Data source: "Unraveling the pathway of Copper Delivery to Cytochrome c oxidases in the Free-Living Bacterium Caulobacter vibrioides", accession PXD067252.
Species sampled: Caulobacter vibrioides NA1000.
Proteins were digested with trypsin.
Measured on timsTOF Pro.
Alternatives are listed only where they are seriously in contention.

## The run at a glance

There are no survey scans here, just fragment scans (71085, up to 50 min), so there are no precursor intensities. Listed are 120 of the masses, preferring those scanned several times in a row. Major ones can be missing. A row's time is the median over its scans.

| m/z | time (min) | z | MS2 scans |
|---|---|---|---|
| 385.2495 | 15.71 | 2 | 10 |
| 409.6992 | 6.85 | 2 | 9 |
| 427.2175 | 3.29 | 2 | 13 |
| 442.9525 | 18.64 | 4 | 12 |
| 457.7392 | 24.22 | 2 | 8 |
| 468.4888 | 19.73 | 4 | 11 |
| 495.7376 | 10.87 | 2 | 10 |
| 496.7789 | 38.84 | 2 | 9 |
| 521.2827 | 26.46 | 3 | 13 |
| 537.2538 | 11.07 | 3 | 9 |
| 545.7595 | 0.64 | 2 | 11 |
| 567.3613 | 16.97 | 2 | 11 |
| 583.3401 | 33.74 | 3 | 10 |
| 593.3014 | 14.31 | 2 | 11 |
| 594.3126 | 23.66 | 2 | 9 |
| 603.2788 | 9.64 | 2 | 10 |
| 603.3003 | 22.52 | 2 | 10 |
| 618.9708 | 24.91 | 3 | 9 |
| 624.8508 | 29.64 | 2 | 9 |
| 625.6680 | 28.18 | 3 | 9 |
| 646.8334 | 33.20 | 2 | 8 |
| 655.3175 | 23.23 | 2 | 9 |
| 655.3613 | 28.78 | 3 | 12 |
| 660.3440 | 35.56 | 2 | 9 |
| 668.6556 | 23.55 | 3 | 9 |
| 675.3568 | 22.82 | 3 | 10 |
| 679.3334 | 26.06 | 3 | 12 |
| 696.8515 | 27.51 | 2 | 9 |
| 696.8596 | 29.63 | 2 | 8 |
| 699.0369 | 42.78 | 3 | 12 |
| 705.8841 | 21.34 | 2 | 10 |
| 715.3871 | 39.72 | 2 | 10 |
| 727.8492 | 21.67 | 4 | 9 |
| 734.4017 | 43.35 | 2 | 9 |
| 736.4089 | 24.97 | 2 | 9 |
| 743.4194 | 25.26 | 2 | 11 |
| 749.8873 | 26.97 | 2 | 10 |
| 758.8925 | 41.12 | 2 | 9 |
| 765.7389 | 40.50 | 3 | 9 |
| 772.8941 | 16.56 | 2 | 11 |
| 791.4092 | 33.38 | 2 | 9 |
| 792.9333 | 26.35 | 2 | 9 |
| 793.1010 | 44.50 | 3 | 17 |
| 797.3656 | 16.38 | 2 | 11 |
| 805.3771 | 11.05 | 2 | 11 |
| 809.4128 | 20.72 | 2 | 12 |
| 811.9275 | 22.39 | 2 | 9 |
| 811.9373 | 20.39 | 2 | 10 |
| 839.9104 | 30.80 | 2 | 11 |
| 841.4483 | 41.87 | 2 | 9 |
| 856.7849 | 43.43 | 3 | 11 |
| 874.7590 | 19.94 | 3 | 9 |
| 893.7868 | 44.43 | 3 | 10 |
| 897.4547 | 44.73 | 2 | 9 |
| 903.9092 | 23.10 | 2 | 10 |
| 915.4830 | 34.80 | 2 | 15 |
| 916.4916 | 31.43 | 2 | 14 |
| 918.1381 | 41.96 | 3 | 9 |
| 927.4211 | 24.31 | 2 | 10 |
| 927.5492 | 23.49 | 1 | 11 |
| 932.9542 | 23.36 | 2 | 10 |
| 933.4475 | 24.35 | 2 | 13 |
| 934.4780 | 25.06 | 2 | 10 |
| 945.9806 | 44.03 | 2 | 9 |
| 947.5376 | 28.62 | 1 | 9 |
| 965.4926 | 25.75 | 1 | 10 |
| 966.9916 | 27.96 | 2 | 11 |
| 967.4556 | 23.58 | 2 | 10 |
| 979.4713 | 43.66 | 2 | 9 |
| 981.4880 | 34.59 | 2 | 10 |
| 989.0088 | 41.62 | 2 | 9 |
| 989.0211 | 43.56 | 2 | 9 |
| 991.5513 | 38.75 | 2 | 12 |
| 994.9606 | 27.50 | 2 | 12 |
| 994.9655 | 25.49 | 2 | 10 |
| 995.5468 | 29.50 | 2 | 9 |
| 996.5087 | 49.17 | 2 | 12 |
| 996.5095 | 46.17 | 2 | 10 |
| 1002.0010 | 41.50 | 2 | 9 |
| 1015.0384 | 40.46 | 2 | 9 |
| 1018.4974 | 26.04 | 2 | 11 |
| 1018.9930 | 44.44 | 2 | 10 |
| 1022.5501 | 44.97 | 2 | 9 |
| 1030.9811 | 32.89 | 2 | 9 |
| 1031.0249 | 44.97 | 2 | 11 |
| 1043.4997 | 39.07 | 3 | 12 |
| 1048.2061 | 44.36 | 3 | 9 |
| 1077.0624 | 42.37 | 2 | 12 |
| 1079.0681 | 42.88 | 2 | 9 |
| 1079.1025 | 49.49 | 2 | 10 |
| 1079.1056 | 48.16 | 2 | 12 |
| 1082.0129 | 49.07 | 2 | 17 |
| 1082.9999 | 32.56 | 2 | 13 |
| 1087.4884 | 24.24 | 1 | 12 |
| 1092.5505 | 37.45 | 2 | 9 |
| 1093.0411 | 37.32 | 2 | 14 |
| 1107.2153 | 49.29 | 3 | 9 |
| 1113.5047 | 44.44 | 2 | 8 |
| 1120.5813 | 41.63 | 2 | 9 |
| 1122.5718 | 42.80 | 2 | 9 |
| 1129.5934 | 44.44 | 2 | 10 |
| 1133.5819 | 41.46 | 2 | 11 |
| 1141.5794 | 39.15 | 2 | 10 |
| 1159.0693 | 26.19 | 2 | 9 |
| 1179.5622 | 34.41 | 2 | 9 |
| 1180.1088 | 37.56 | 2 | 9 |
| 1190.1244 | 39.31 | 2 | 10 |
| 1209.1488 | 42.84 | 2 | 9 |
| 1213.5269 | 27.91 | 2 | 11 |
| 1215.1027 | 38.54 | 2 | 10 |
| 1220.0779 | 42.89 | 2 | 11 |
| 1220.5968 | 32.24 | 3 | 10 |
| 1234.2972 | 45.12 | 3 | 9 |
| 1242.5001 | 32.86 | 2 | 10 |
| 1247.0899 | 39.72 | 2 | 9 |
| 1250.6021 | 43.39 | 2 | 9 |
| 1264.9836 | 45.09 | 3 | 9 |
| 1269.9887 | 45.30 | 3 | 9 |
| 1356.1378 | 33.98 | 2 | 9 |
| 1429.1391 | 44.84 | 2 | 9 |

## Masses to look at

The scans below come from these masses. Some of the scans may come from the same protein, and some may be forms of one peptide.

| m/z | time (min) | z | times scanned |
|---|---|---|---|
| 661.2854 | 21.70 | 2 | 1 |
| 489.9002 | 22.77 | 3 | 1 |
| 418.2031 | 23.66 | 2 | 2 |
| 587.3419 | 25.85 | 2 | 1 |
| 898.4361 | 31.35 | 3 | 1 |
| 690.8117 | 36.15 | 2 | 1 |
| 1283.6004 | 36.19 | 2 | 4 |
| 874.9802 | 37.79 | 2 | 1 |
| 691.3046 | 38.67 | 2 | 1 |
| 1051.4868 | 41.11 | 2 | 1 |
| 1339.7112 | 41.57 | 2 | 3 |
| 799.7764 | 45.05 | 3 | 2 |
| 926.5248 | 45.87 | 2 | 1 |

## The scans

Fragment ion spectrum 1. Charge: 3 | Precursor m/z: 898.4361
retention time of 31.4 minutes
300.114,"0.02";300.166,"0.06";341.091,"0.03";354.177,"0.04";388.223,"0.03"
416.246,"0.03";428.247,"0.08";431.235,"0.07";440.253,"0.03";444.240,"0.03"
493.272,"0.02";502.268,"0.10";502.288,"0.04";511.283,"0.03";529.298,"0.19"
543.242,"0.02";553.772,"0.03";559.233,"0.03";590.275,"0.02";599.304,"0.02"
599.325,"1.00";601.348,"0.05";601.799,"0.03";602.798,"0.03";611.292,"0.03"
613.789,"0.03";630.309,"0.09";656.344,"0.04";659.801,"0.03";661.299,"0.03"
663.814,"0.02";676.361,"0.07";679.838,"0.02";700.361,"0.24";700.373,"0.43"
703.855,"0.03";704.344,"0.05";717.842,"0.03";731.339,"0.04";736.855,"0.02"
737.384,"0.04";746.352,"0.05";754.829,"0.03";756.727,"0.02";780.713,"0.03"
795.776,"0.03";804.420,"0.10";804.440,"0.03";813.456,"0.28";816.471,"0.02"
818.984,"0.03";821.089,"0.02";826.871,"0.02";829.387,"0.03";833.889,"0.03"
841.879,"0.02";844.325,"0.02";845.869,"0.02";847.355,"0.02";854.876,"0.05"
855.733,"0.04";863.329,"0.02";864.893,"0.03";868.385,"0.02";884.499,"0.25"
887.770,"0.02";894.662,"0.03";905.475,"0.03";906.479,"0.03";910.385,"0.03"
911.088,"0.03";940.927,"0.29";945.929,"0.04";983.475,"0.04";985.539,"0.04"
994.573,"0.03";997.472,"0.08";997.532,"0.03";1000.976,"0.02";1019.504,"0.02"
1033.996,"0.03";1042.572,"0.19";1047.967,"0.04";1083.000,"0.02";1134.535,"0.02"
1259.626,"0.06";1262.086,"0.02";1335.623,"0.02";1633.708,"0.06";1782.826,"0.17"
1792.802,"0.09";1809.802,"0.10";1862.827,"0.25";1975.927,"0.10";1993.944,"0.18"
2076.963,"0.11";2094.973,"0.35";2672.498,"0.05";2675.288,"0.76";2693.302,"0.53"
Suggested sequence: KDLATFQTNSDGGVGC[Carbamidomethyl]GTALTPAGQAR
Conf.: 0.99
Runners-up: none found
Source protein: TonB-dependent receptor (CCNA_03444, A0A0H3CDA5)
Labelled peaks:
300.166: y6++
354.177: internal-PAGQ
428.247: b4
431.235: y4
444.240: b8-H2O++
493.272: y10++
502.268: y5
511.283: b5-H2O
529.298: b5
553.772: b10++
599.325: y6
601.799: y12++
611.292: b11++
630.309: y13++
659.801: b13-NH3++
676.361: b6
679.838: y14++
700.373: y7
717.842: b14++
736.855: y16++
746.352: b15++
804.420: b7
813.456: y8
829.387: y18-NH3++
845.869: b17-H2O++
854.876: b17++
855.733: y26+++
884.499: y9
905.475: b8
906.479: b8 iso1
940.927: b19++
985.539: y10
997.472: b20++
1000.976: y21-NH3++
1019.504: b9
1042.572: y11
1083.000: y22++
1259.626: y13
1335.623: b13
1633.708: b16-H2O
1792.802: b18-NH3
1809.802: b18
1862.827: b19-H2O
1975.927: b20-H2O
1993.944: b20
2076.963: b21-H2O
2094.973: b21
2693.302: prec

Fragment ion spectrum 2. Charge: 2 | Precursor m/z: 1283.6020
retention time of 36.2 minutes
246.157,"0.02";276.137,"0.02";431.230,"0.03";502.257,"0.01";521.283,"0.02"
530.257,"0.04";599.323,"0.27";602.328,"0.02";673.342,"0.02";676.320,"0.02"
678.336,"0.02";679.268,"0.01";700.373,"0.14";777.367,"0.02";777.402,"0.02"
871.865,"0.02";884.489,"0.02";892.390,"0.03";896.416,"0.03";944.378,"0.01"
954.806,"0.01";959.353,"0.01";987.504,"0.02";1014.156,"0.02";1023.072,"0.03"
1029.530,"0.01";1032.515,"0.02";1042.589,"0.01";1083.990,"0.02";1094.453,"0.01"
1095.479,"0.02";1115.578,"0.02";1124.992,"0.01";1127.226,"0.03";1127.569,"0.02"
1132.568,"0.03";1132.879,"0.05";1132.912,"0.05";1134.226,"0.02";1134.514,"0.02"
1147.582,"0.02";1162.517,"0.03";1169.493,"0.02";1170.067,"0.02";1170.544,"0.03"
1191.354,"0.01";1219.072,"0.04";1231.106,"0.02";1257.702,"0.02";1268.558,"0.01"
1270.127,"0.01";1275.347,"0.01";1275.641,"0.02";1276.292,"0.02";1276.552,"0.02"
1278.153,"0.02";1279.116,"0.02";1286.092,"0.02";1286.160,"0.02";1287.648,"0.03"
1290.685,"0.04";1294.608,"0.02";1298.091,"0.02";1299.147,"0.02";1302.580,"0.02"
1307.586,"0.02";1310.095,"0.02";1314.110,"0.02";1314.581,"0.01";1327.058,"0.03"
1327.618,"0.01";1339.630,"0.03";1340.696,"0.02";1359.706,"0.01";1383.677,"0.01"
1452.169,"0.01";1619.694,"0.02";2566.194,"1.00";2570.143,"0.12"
Against scan 1, this peptide measures about 127.10 Da lighter. The peaks in common include scan 1's y4, y6, y7 and y9. Moved by the same mass: that scan's b9 to 892.390 (b8 here).
Suggested sequence: DLATFQTN[Deamidated]SDGGVGC[Carbamidomethyl]GTALTPAGQAR
Conf.: 0.80
Runners-up: DLATFQTNSDGGVGC[Carbamidomethyl]GTALTPAGQAR with an M+1 precursor (0.05)
Source protein: TonB-dependent receptor (CCNA_03444, A0A0H3CDA5)
Labelled peaks (best match):
246.157: y2
431.230: y4
530.257: b5-H2O
599.323: y6
676.320: b6
700.373: y7
777.367: b7
884.489: y9
892.390: b8
1094.453: b10
1124.992: y23-H2O++
1307.586: b13
1340.696: y14-H2O

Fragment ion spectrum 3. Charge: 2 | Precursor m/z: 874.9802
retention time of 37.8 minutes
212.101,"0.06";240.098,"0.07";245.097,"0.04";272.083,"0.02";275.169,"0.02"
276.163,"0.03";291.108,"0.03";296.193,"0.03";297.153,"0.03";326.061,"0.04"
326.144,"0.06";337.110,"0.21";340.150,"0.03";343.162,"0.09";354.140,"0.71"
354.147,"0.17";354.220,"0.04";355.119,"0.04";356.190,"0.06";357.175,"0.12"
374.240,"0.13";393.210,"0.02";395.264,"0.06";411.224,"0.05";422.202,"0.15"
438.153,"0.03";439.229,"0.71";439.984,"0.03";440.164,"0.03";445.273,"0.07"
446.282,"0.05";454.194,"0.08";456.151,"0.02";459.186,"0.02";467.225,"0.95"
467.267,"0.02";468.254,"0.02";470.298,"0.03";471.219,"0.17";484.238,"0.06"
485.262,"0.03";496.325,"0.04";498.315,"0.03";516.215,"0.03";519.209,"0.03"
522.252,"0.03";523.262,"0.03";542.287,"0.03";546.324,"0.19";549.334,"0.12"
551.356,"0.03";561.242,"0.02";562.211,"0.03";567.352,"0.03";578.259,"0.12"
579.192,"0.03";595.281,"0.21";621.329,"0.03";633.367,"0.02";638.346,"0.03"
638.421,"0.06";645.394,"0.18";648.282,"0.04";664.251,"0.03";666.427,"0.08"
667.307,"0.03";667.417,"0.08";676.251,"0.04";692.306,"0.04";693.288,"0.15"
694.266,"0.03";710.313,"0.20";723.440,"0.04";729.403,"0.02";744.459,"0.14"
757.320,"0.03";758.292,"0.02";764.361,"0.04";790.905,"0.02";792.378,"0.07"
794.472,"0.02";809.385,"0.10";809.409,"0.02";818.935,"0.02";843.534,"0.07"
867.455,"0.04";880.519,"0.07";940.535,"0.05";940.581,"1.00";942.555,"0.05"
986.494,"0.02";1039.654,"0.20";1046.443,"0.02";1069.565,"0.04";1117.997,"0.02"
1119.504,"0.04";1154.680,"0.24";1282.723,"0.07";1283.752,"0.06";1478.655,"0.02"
Suggested sequence: [Glu->pyro-Glu]-EQNLQDVPVVVTAVGAK
Conf.: 0.75
Runners-up: another sequence or form (0.25)
Source protein: TonB-dependent receptor (CCNA_03444, A0A0H3CDA5), if the peptide is right
Labelled peaks:
212.101: a2
240.098: b2
275.169: y3
326.144: a3
337.110: b3-NH3
343.162: internal-QDV
354.140: b3
356.190: internal-QNL
357.175: internal-LQD
374.240: y4
395.264: internal-VPVV
411.224: internal-DVPV
439.229: a4
445.273: y5
467.225: b4
471.219: internal-NLQD
546.324: y6
567.352: internal-PVVVTA
578.259: b5-NH3
595.281: b5
633.367: y13-NH3++
645.394: y7
692.306: b6-H2O
693.288: b6-NH3
710.313: b6
744.459: y8
809.385: b7
843.534: y9
940.581: y10
1039.654: y11
1154.680: y12
1282.723: y13

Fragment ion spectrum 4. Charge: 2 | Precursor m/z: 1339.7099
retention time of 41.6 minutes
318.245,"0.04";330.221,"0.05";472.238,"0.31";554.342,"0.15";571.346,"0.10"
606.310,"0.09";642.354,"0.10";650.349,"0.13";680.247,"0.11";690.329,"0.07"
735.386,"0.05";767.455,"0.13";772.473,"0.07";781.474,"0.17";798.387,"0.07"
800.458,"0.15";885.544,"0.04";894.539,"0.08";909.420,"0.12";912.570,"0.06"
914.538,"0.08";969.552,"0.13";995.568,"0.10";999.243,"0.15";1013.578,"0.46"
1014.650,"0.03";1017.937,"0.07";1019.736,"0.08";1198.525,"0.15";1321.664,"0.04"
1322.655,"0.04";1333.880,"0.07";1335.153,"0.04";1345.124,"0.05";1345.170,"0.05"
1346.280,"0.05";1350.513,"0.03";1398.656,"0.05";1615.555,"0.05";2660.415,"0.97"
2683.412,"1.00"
Suggested sequence: DIKDLTILTPGLTVTSTSSEASTTAR
Conf.: 0.60
Runners-up: another sequence or form (0.40)
Source protein: TonB-dependent receptor (CCNA_03444, A0A0H3CDA5), if the peptide is right
Labelled peaks:
472.238: b4
606.310: y6
909.420: y9
995.568: b9-H2O
1013.578: b9
1398.656: y14

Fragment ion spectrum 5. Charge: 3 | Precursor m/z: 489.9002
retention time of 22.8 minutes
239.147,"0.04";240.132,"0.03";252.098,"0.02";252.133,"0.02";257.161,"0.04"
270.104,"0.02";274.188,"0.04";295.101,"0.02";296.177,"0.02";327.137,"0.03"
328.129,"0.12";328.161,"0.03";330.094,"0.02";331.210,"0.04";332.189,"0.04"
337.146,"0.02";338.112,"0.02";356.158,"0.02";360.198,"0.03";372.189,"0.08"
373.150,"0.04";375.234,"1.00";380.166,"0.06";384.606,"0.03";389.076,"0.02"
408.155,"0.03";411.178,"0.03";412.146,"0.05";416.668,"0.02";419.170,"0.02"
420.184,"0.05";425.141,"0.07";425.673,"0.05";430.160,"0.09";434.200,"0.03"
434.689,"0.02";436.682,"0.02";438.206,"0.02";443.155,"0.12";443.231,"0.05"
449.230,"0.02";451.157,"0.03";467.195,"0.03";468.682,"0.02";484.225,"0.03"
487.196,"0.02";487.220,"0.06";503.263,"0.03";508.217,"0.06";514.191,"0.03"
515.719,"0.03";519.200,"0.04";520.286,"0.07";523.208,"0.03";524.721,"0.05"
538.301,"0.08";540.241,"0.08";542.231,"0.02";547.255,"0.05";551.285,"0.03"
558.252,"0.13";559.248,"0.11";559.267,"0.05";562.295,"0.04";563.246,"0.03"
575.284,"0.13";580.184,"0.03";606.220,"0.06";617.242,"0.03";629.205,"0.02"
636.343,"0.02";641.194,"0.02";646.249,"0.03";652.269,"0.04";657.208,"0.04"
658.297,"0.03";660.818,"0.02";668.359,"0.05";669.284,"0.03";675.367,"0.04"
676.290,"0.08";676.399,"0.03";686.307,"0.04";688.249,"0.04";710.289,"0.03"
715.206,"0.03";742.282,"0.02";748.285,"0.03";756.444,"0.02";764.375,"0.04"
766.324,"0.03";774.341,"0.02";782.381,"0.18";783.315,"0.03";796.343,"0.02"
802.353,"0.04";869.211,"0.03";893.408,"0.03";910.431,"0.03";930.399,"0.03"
Suggested sequence: KQDADQN[Ammonia-loss]FYTVR
Conf.: 0.70
Runners-up: another sequence or form (0.30)
Source protein: TonB-dependent receptor (CCNA_03444, A0A0H3CDA5), if the peptide is right
Labelled peaks:
239.147: b2-H2O
240.132: b2-NH3
257.161: b2
274.188: y2
372.189: b3
373.150: internal-QN[Ammonia-loss]F
375.234: y3
408.155: internal-N[Ammonia-loss]FY
412.146: internal-ADQN[Ammonia-loss]
430.160: internal-QDAD
443.231: b4
484.225: prec-NH3+++
520.286: y4-H2O
538.301: y4
540.241: b5-H2O
558.252: b5
669.284: b6-NH3
686.307: b6
764.375: y6-H2O
782.381: y6
783.315: b7
893.408: y7-NH3
910.431: y7
930.399: b8

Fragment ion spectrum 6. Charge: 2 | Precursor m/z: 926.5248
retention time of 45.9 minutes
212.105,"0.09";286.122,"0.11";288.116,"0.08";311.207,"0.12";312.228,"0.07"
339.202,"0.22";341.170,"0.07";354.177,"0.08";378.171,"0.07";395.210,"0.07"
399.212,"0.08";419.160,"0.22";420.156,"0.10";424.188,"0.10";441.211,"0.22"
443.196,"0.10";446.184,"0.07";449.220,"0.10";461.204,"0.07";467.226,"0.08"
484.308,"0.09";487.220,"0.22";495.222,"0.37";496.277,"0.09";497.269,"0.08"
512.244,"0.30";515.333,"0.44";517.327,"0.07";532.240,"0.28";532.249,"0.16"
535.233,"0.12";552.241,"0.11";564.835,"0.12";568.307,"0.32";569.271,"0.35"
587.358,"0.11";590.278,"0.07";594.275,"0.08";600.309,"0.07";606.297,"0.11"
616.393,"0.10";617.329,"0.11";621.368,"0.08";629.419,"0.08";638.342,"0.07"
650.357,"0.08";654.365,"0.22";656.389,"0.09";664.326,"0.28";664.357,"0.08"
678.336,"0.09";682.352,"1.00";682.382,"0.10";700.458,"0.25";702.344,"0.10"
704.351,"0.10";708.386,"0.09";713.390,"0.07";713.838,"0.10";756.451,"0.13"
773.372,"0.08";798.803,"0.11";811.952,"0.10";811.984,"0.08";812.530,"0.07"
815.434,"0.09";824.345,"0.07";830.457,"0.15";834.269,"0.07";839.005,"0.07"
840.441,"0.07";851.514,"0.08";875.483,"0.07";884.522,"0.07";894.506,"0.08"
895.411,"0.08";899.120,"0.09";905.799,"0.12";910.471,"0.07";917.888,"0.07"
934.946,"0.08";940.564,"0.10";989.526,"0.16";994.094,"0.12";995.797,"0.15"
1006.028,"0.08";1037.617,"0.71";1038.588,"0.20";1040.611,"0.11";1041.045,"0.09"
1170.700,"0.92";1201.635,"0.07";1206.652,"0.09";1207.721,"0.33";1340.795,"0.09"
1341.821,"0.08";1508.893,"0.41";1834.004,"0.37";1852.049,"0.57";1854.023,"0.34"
Suggested sequence: SAANPAGIPNFIALLLNR
Conf.: 0.90
Runners-up: none found
Source protein: TonB-dependent receptor (CCNA_03444, A0A0H3CDA5)
Labelled peaks:
212.105: b3-H2O
339.202: internal-PAGI
354.177: internal-AANP
424.188: b5-NH3
441.211: b5
495.222: b6-NH3
512.244: b6
515.333: y4
552.241: b7-NH3
569.271: b7
682.352: b8
811.984: y15++
812.530: y7
1170.700: y10
1340.795: y12
1508.893: y14
1852.049: prec

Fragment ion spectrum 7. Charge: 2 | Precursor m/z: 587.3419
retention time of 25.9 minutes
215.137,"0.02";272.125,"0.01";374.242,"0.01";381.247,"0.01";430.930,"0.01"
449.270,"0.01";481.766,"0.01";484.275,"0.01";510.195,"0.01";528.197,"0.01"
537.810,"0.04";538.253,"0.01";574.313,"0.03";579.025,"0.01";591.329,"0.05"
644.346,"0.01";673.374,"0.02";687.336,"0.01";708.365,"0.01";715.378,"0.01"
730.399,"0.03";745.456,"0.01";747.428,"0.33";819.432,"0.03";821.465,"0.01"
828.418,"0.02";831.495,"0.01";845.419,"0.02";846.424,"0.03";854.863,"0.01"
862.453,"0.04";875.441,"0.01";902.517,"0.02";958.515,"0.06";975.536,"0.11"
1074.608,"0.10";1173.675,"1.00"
Suggested sequence: VVIDGVYRPR
Conf.: 0.99
Runners-up: none found
Source protein: TonB-dependent receptor (CCNA_03444, A0A0H3CDA5)
Labelled peaks:
272.125: internal-DGV
484.275: b5
537.810: y9++
574.313: y4-NH3
591.329: y4
673.374: y5-NH3
730.399: y6-NH3
747.428: y6
845.419: y7-NH3
846.424: y7-NH3 iso1
862.453: y7
902.517: b8
958.515: y8-NH3
975.536: y8
1074.608: y9
1173.675: prec

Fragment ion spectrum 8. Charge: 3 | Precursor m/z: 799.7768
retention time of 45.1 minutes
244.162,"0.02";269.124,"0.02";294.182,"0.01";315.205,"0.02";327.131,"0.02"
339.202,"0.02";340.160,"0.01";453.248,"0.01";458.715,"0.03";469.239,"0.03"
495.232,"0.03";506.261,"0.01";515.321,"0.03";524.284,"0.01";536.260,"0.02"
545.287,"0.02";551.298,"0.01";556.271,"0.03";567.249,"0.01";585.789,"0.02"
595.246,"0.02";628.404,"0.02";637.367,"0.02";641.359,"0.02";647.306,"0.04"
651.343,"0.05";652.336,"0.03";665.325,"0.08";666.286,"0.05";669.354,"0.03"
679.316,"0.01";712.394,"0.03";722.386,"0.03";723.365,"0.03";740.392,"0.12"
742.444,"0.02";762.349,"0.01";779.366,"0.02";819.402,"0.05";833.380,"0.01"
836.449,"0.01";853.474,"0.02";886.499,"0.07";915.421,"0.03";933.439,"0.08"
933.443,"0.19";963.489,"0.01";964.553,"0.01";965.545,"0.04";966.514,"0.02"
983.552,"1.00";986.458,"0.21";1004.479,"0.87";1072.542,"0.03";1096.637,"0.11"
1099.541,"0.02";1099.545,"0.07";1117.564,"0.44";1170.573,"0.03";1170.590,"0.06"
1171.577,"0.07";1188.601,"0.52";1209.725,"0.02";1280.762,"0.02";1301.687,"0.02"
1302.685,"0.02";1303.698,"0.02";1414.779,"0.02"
Suggested sequence: QPIPNDPGNALALLPGSNLSLAPK
Conf.: 0.99
Runners-up: none found
Source protein: TonB-dependent receptor (CCNA_03444, A0A0H3CDA5)
Labelled peaks:
244.162: y2
269.124: internal-PGN
315.205: y3
327.131: internal-PND
339.202: b3
340.160: internal-PGNA
453.248: internal-PGNAL
469.239: internal-PGSNL
515.321: y5
524.284: internal-PGNALA
556.271: internal-PGSNLS
595.246: internal-PNDPGN
628.404: y6
647.306: b6-H2O
665.325: b6
742.444: y7
819.402: b8
886.499: y9
915.421: b9-H2O
933.443: b9
965.545: y10-H2O
966.514: y10-NH3
983.552: y10
986.458: b10-H2O
1004.479: b10
1096.637: y11
1099.545: b11-H2O
1117.564: b11
1170.590: b12-H2O
1171.577: b12-NH3
1188.601: b12
1209.725: y12
1280.762: y13
1301.687: b13
1302.685: b13 iso1
1303.698: b13 iso2
1414.779: b14

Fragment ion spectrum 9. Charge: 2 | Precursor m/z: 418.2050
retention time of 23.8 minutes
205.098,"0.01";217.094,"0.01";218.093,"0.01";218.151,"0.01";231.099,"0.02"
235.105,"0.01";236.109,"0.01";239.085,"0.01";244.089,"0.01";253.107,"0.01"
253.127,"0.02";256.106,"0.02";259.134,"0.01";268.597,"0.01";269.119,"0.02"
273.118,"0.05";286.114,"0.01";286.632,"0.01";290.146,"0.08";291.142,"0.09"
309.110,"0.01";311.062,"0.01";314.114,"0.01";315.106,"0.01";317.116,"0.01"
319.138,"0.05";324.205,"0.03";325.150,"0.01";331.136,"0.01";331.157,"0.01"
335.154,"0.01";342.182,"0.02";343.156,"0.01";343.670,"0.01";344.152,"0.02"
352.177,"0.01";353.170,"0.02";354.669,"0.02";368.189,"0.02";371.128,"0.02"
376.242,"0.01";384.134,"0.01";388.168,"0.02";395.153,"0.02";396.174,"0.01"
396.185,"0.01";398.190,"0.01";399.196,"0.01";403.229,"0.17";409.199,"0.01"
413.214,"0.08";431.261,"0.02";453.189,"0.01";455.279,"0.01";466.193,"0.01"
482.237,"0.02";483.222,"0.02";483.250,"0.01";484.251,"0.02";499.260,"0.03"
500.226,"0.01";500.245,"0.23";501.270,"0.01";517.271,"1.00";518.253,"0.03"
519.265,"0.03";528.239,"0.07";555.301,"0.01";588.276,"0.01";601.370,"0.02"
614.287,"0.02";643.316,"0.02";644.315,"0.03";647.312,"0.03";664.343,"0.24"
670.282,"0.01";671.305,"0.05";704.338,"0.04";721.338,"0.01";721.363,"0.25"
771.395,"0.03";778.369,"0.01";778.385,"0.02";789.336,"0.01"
Suggested sequence: GGGFNLDR
Conf.: 0.99
Runners-up: none found
Source protein: TonB-dependent receptor (CCNA_03444, A0A0H3CDA5)
Labelled peaks:
205.098: internal-GF
273.118: y2-NH3
290.146: y2
291.142: a4
319.138: b4
352.177: y6-H2O++
403.229: y3
409.199: prec-H2O++
499.260: y4-H2O
500.245: y4-NH3
517.271: y4
647.312: y5-NH3
664.343: y5
704.338: y6-NH3
721.363: y6
778.385: y7

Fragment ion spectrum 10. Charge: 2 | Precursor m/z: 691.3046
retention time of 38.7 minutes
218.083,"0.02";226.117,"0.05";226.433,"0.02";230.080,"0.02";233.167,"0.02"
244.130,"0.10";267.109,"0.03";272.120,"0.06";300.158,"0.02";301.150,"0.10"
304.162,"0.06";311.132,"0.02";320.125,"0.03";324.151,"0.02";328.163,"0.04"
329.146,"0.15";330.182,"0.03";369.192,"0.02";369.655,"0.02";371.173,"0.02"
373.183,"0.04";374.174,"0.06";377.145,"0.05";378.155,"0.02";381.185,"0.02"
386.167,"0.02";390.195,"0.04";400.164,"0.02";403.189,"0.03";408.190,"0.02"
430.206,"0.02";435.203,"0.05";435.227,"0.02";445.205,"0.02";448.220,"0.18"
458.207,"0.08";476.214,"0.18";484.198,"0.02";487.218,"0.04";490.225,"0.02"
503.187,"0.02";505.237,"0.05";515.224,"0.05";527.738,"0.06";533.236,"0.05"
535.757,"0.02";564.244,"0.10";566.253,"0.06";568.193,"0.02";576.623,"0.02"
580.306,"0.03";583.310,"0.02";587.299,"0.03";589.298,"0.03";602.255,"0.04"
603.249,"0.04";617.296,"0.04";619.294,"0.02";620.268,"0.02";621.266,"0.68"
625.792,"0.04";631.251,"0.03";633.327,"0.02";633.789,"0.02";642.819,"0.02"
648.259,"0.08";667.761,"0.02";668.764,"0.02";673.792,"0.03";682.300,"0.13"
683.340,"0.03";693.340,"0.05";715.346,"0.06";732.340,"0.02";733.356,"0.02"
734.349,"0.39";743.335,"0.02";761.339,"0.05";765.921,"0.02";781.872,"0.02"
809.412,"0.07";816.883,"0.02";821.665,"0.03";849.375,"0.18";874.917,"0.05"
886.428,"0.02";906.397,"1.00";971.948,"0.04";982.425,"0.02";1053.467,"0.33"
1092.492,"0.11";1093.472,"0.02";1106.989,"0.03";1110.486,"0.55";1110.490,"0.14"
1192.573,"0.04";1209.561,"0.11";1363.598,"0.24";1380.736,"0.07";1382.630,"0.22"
Suggested sequence: N[Deamidated]GVGFGDLGEMER
Conf.: 0.99
Runners-up: none found
Source protein: TonB-dependent receptor (CCNA_03444, A0A0H3CDA5)
Labelled peaks:
244.130: a3
272.120: b3
301.150: a4
304.162: y2
311.132: b4-H2O
320.125: internal-FGD
329.146: b4
377.145: internal-GFGD
435.203: y3
448.220: a5
458.207: b5-H2O
476.214: b5
505.237: a6
515.224: b6-H2O
533.236: b6
564.244: y4
603.249: y5-H2O
620.268: a7
621.266: y5
633.789: y12++
648.259: b7
682.300: prec-H2O++
734.349: y6
743.335: b8-H2O
761.339: b8
849.375: y7
906.397: y8
1053.467: y9
1092.492: y10-H2O
1093.472: y10-NH3
1110.490: y10
1209.561: y11

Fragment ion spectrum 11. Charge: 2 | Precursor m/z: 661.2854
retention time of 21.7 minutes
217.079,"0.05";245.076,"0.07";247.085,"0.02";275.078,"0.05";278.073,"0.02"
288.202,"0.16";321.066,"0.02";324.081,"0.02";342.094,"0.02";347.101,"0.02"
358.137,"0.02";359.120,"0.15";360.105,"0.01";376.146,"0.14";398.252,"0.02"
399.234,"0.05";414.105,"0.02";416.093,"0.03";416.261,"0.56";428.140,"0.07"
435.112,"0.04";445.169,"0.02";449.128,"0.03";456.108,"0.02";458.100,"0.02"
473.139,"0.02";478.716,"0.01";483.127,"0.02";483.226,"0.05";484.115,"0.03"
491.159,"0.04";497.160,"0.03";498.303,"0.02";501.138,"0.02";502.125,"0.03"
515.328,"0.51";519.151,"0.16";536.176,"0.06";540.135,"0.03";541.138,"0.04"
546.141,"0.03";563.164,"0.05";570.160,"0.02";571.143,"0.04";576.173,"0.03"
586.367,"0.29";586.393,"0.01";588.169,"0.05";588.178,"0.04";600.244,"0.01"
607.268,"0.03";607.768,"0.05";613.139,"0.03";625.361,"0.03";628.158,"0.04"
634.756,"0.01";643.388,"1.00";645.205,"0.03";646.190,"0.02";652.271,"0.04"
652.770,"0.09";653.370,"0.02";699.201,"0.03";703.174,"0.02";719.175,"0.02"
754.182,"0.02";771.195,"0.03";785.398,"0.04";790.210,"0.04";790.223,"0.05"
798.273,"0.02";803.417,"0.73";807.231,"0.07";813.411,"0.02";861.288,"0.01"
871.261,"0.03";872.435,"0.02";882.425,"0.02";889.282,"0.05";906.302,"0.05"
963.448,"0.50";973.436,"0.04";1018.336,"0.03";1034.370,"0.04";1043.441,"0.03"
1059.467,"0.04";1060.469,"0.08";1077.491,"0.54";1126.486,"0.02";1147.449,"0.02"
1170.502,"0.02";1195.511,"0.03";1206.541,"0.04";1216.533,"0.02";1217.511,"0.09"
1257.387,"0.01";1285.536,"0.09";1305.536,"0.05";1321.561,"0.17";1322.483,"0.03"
Suggested sequence: DENC[Carbamidomethyl]C[Carbamidomethyl]GAVQIR
Conf.: 0.99
Runners-up: none found
Source protein: TonB-dependent receptor (CCNA_03444, A0A0H3CDA5)
Labelled peaks:
217.079: a2
245.076: b2
247.085: internal-NC[Carbamidomethyl]-CO
275.078: internal-NC[Carbamidomethyl]
288.202: y2
321.066: internal-C[Carbamidomethyl]C[Carbamidomethyl]
342.094: b3-NH3
359.120: b3
398.252: y3-H2O
399.234: y3-NH3
416.261: y3
435.112: internal-NC[Carbamidomethyl]C[Carbamidomethyl]
449.128: internal-C[Carbamidomethyl]C[Carbamidomethyl]GA
498.303: y4-NH3
501.138: b4-H2O
502.125: b4-NH3
515.328: y4
519.151: b4
586.367: y5
643.388: y6
652.770: prec-NH3++
719.175: b6-NH3
790.210: b7-NH3
803.417: y7
807.231: b7
889.282: b8-NH3
906.302: b8
963.448: y8
1034.370: b9
1060.469: y9-NH3
1077.491: y9
1147.449: b10
1206.541: y10
1321.561: prec

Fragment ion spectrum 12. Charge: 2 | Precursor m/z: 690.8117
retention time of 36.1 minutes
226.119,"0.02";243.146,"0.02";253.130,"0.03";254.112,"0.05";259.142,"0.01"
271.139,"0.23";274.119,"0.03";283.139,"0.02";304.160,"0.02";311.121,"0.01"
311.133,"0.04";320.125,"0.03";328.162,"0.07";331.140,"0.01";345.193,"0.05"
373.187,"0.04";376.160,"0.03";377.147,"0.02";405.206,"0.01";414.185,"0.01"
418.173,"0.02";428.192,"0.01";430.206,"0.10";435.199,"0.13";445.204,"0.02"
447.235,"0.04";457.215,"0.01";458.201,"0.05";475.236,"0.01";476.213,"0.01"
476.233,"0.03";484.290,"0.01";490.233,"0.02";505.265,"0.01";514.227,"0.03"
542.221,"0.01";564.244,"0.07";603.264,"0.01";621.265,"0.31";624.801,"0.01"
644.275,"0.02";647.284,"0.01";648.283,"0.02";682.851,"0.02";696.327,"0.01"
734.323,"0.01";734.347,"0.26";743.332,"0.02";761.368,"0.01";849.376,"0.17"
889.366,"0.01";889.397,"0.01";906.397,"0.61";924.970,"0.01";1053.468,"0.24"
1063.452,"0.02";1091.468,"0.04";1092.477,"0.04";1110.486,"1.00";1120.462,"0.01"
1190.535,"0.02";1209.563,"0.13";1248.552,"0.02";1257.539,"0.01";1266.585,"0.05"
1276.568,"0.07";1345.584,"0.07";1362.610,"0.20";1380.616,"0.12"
Compared with scan 10, the neutral mass is about 0.99 Da lighter. The peaks in common include scan 10's y4, y5, y6, y7, y8, y9, y10 and y11. Moved by the same mass: that scan's b3 to 271.139, b4 to 328.162, b5 to 475.236, b7 to 647.284.
Suggested sequence: NGVGFGDLGEMER
Conf.: 0.99
Runners-up: none found
Source protein: TonB-dependent receptor (CCNA_03444, A0A0H3CDA5)
Labelled peaks:
243.146: a3
253.130: b3-H2O
254.112: b3-NH3
271.139: b3
304.160: y2
311.133: b4-NH3
320.125: internal-FGD
328.162: b4
377.147: internal-GFGD
418.173: y3-NH3
435.199: y3
447.235: a5
457.215: b5-H2O
458.201: b5-NH3
475.236: b5
564.244: y4
603.264: y5-H2O
621.265: y5
647.284: b7
734.347: y6
743.332: b8-NH3
849.376: y7
889.366: y8-NH3
906.397: y8
1053.468: y9
1092.477: y10-H2O
1110.486: y10
1209.563: y11
1248.552: y12-H2O
1266.585: y12
1380.616: prec

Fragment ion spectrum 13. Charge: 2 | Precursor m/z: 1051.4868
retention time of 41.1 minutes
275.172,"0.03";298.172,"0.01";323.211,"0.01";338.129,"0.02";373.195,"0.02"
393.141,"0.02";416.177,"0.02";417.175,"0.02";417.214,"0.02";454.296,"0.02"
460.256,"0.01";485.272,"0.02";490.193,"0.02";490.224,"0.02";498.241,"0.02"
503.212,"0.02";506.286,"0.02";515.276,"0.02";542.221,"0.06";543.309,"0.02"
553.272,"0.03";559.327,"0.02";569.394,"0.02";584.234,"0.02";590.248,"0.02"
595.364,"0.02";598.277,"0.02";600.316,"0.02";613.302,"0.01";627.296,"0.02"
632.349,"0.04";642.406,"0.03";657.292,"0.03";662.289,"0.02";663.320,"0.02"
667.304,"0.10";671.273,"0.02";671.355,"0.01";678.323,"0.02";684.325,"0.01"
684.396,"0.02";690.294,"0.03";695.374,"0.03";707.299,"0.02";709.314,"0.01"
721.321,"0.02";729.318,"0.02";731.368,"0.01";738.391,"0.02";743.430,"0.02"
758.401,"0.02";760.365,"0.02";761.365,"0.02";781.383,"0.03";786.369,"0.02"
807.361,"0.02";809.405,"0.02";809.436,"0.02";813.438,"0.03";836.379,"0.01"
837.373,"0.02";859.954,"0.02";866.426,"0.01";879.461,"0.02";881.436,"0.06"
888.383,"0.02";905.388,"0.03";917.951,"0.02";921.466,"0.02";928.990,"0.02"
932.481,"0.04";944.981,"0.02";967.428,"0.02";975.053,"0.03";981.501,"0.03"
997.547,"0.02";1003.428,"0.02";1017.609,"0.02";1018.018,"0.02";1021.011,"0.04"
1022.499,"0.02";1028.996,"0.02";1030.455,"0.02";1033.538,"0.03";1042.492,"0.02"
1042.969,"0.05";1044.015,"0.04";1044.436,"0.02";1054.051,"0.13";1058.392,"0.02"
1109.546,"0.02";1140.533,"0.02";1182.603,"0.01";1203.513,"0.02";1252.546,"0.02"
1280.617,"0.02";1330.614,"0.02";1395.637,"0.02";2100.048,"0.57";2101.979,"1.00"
Suggested sequence: EPEFGFGASAEVTLGNYDAK
Conf.: 0.90
Runners-up: none found
Source protein: TonB-dependent receptor (CCNA_03444, A0A0H3CDA5)
Labelled peaks:
503.212: b4
542.221: b5-H2O
667.304: y6
707.299: b6
881.436: y8
1042.492: prec-H2O++
1042.969: prec-NH3++
1109.546: y10
2101.979: prec

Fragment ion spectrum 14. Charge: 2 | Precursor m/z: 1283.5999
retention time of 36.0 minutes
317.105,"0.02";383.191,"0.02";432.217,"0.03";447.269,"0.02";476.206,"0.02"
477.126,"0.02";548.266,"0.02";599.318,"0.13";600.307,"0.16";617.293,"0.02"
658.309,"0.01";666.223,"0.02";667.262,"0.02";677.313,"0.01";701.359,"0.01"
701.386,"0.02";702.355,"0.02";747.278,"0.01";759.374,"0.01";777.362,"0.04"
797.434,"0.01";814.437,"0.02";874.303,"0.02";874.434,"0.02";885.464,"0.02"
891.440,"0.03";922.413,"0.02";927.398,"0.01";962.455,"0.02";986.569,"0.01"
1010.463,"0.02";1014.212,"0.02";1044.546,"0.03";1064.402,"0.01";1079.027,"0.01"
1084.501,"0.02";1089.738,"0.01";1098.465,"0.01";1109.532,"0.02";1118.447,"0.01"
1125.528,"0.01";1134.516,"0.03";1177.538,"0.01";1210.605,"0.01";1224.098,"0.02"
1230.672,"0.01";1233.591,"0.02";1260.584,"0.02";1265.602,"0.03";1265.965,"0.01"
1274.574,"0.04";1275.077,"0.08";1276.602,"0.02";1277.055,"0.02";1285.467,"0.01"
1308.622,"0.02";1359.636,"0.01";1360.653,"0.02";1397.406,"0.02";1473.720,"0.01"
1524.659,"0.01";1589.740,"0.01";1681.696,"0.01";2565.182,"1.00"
Suggested sequence: DLATFQTNSDGGVGC[Carbamidomethyl]GTALTPAGQ[Deamidated]AR
Conf.: 0.85
Runners-up: another sequence or form (0.15)
Source protein: TonB-dependent receptor (CCNA_03444, A0A0H3CDA5)
Labelled peaks:
383.191: b4-H2O
432.217: y4
548.266: b5
600.307: y6
658.309: b6-H2O
701.359: y7
759.374: b7-H2O
777.362: b7
814.437: y8
885.464: y9
1260.584: y13
1274.574: prec-H2O++
1275.077: prec-NH3++
1359.636: y14
1473.720: y16
1681.696: b17

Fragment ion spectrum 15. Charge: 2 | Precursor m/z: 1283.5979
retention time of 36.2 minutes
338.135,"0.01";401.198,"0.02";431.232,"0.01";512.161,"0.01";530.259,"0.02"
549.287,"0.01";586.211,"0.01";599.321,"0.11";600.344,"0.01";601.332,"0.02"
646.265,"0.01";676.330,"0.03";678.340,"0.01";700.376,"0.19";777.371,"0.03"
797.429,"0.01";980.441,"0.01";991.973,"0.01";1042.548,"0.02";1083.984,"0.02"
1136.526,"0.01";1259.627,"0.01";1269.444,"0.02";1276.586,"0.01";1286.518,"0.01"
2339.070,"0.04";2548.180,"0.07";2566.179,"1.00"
Suggested sequence: DLATFQTN[Deamidated]SDGGVGC[Carbamidomethyl]GTALTPAGQAR
Conf.: 0.45
Runners-up: DLATFQTNSDGGVGC[Carbamidomethyl]GTALTPAGQAR with an M+1 precursor (0.40); another sequence or form (0.15)
Source protein: TonB-dependent receptor (CCNA_03444, A0A0H3CDA5)
Labelled peaks (best match):
401.198: b4
431.232: y4
530.259: b5-H2O
599.321: y6
676.330: b6
700.376: y7
777.371: b7
1042.548: y11
1259.627: y13
2566.179: prec

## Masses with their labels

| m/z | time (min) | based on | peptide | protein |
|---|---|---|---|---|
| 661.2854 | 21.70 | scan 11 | DENC[Carbamidomethyl]C[Carbamidomethyl]GAVQIR | TonB-dependent receptor (A0A0H3CDA5) |
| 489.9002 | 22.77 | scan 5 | KQDADQN[Ammonia-loss]FYTVR (uncertain) | TonB-dependent receptor (A0A0H3CDA5), if the peptide is right |
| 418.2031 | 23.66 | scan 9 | GGGFNLDR | TonB-dependent receptor (A0A0H3CDA5) |
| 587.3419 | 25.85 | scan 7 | VVIDGVYRPR | TonB-dependent receptor (A0A0H3CDA5) |
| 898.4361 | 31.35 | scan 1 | KDLATFQTNSDGGVGC[Carbamidomethyl]GTALTPAGQAR | TonB-dependent receptor (A0A0H3CDA5) |
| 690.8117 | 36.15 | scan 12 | NGVGFGDLGEMER | TonB-dependent receptor (A0A0H3CDA5) |
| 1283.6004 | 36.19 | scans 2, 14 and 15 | DLATFQTNSDGGVGC[Carbamidomethyl]GTALTPAGQ[Deamidated]AR | TonB-dependent receptor (A0A0H3CDA5) |
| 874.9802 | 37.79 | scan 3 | [Glu->pyro-Glu]-EQNLQDVPVVVTAVGAK (uncertain) | TonB-dependent receptor (A0A0H3CDA5), if the peptide is right |
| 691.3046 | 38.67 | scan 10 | N[Deamidated]GVGFGDLGEMER | TonB-dependent receptor (A0A0H3CDA5) |
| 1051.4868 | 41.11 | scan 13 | EPEFGFGASAEVTLGNYDAK | TonB-dependent receptor (A0A0H3CDA5) |
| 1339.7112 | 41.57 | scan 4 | DIKDLTILTPGLTVTSTSSEASTTAR (uncertain) | TonB-dependent receptor (A0A0H3CDA5), if the peptide is right |
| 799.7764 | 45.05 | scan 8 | QPIPNDPGNALALLPGSNLSLAPK | TonB-dependent receptor (A0A0H3CDA5) |
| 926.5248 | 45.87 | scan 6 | SAANPAGIPNFIALLLNR | TonB-dependent receptor (A0A0H3CDA5) |

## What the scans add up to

- Scans 1, 2, 6, 7, 8, 9, 10, 11, 12, 13, 14 and 15: 9 peptides of TonB-dependent receptor (CCNA_03444, A0A0H3CDA5). These scans cover residues 115-137, 164-183, 259-269, 414-431, 481-507, 573-580 and 689-712 of its 837 residues. Scans 3, 4 and 5 may belong here too.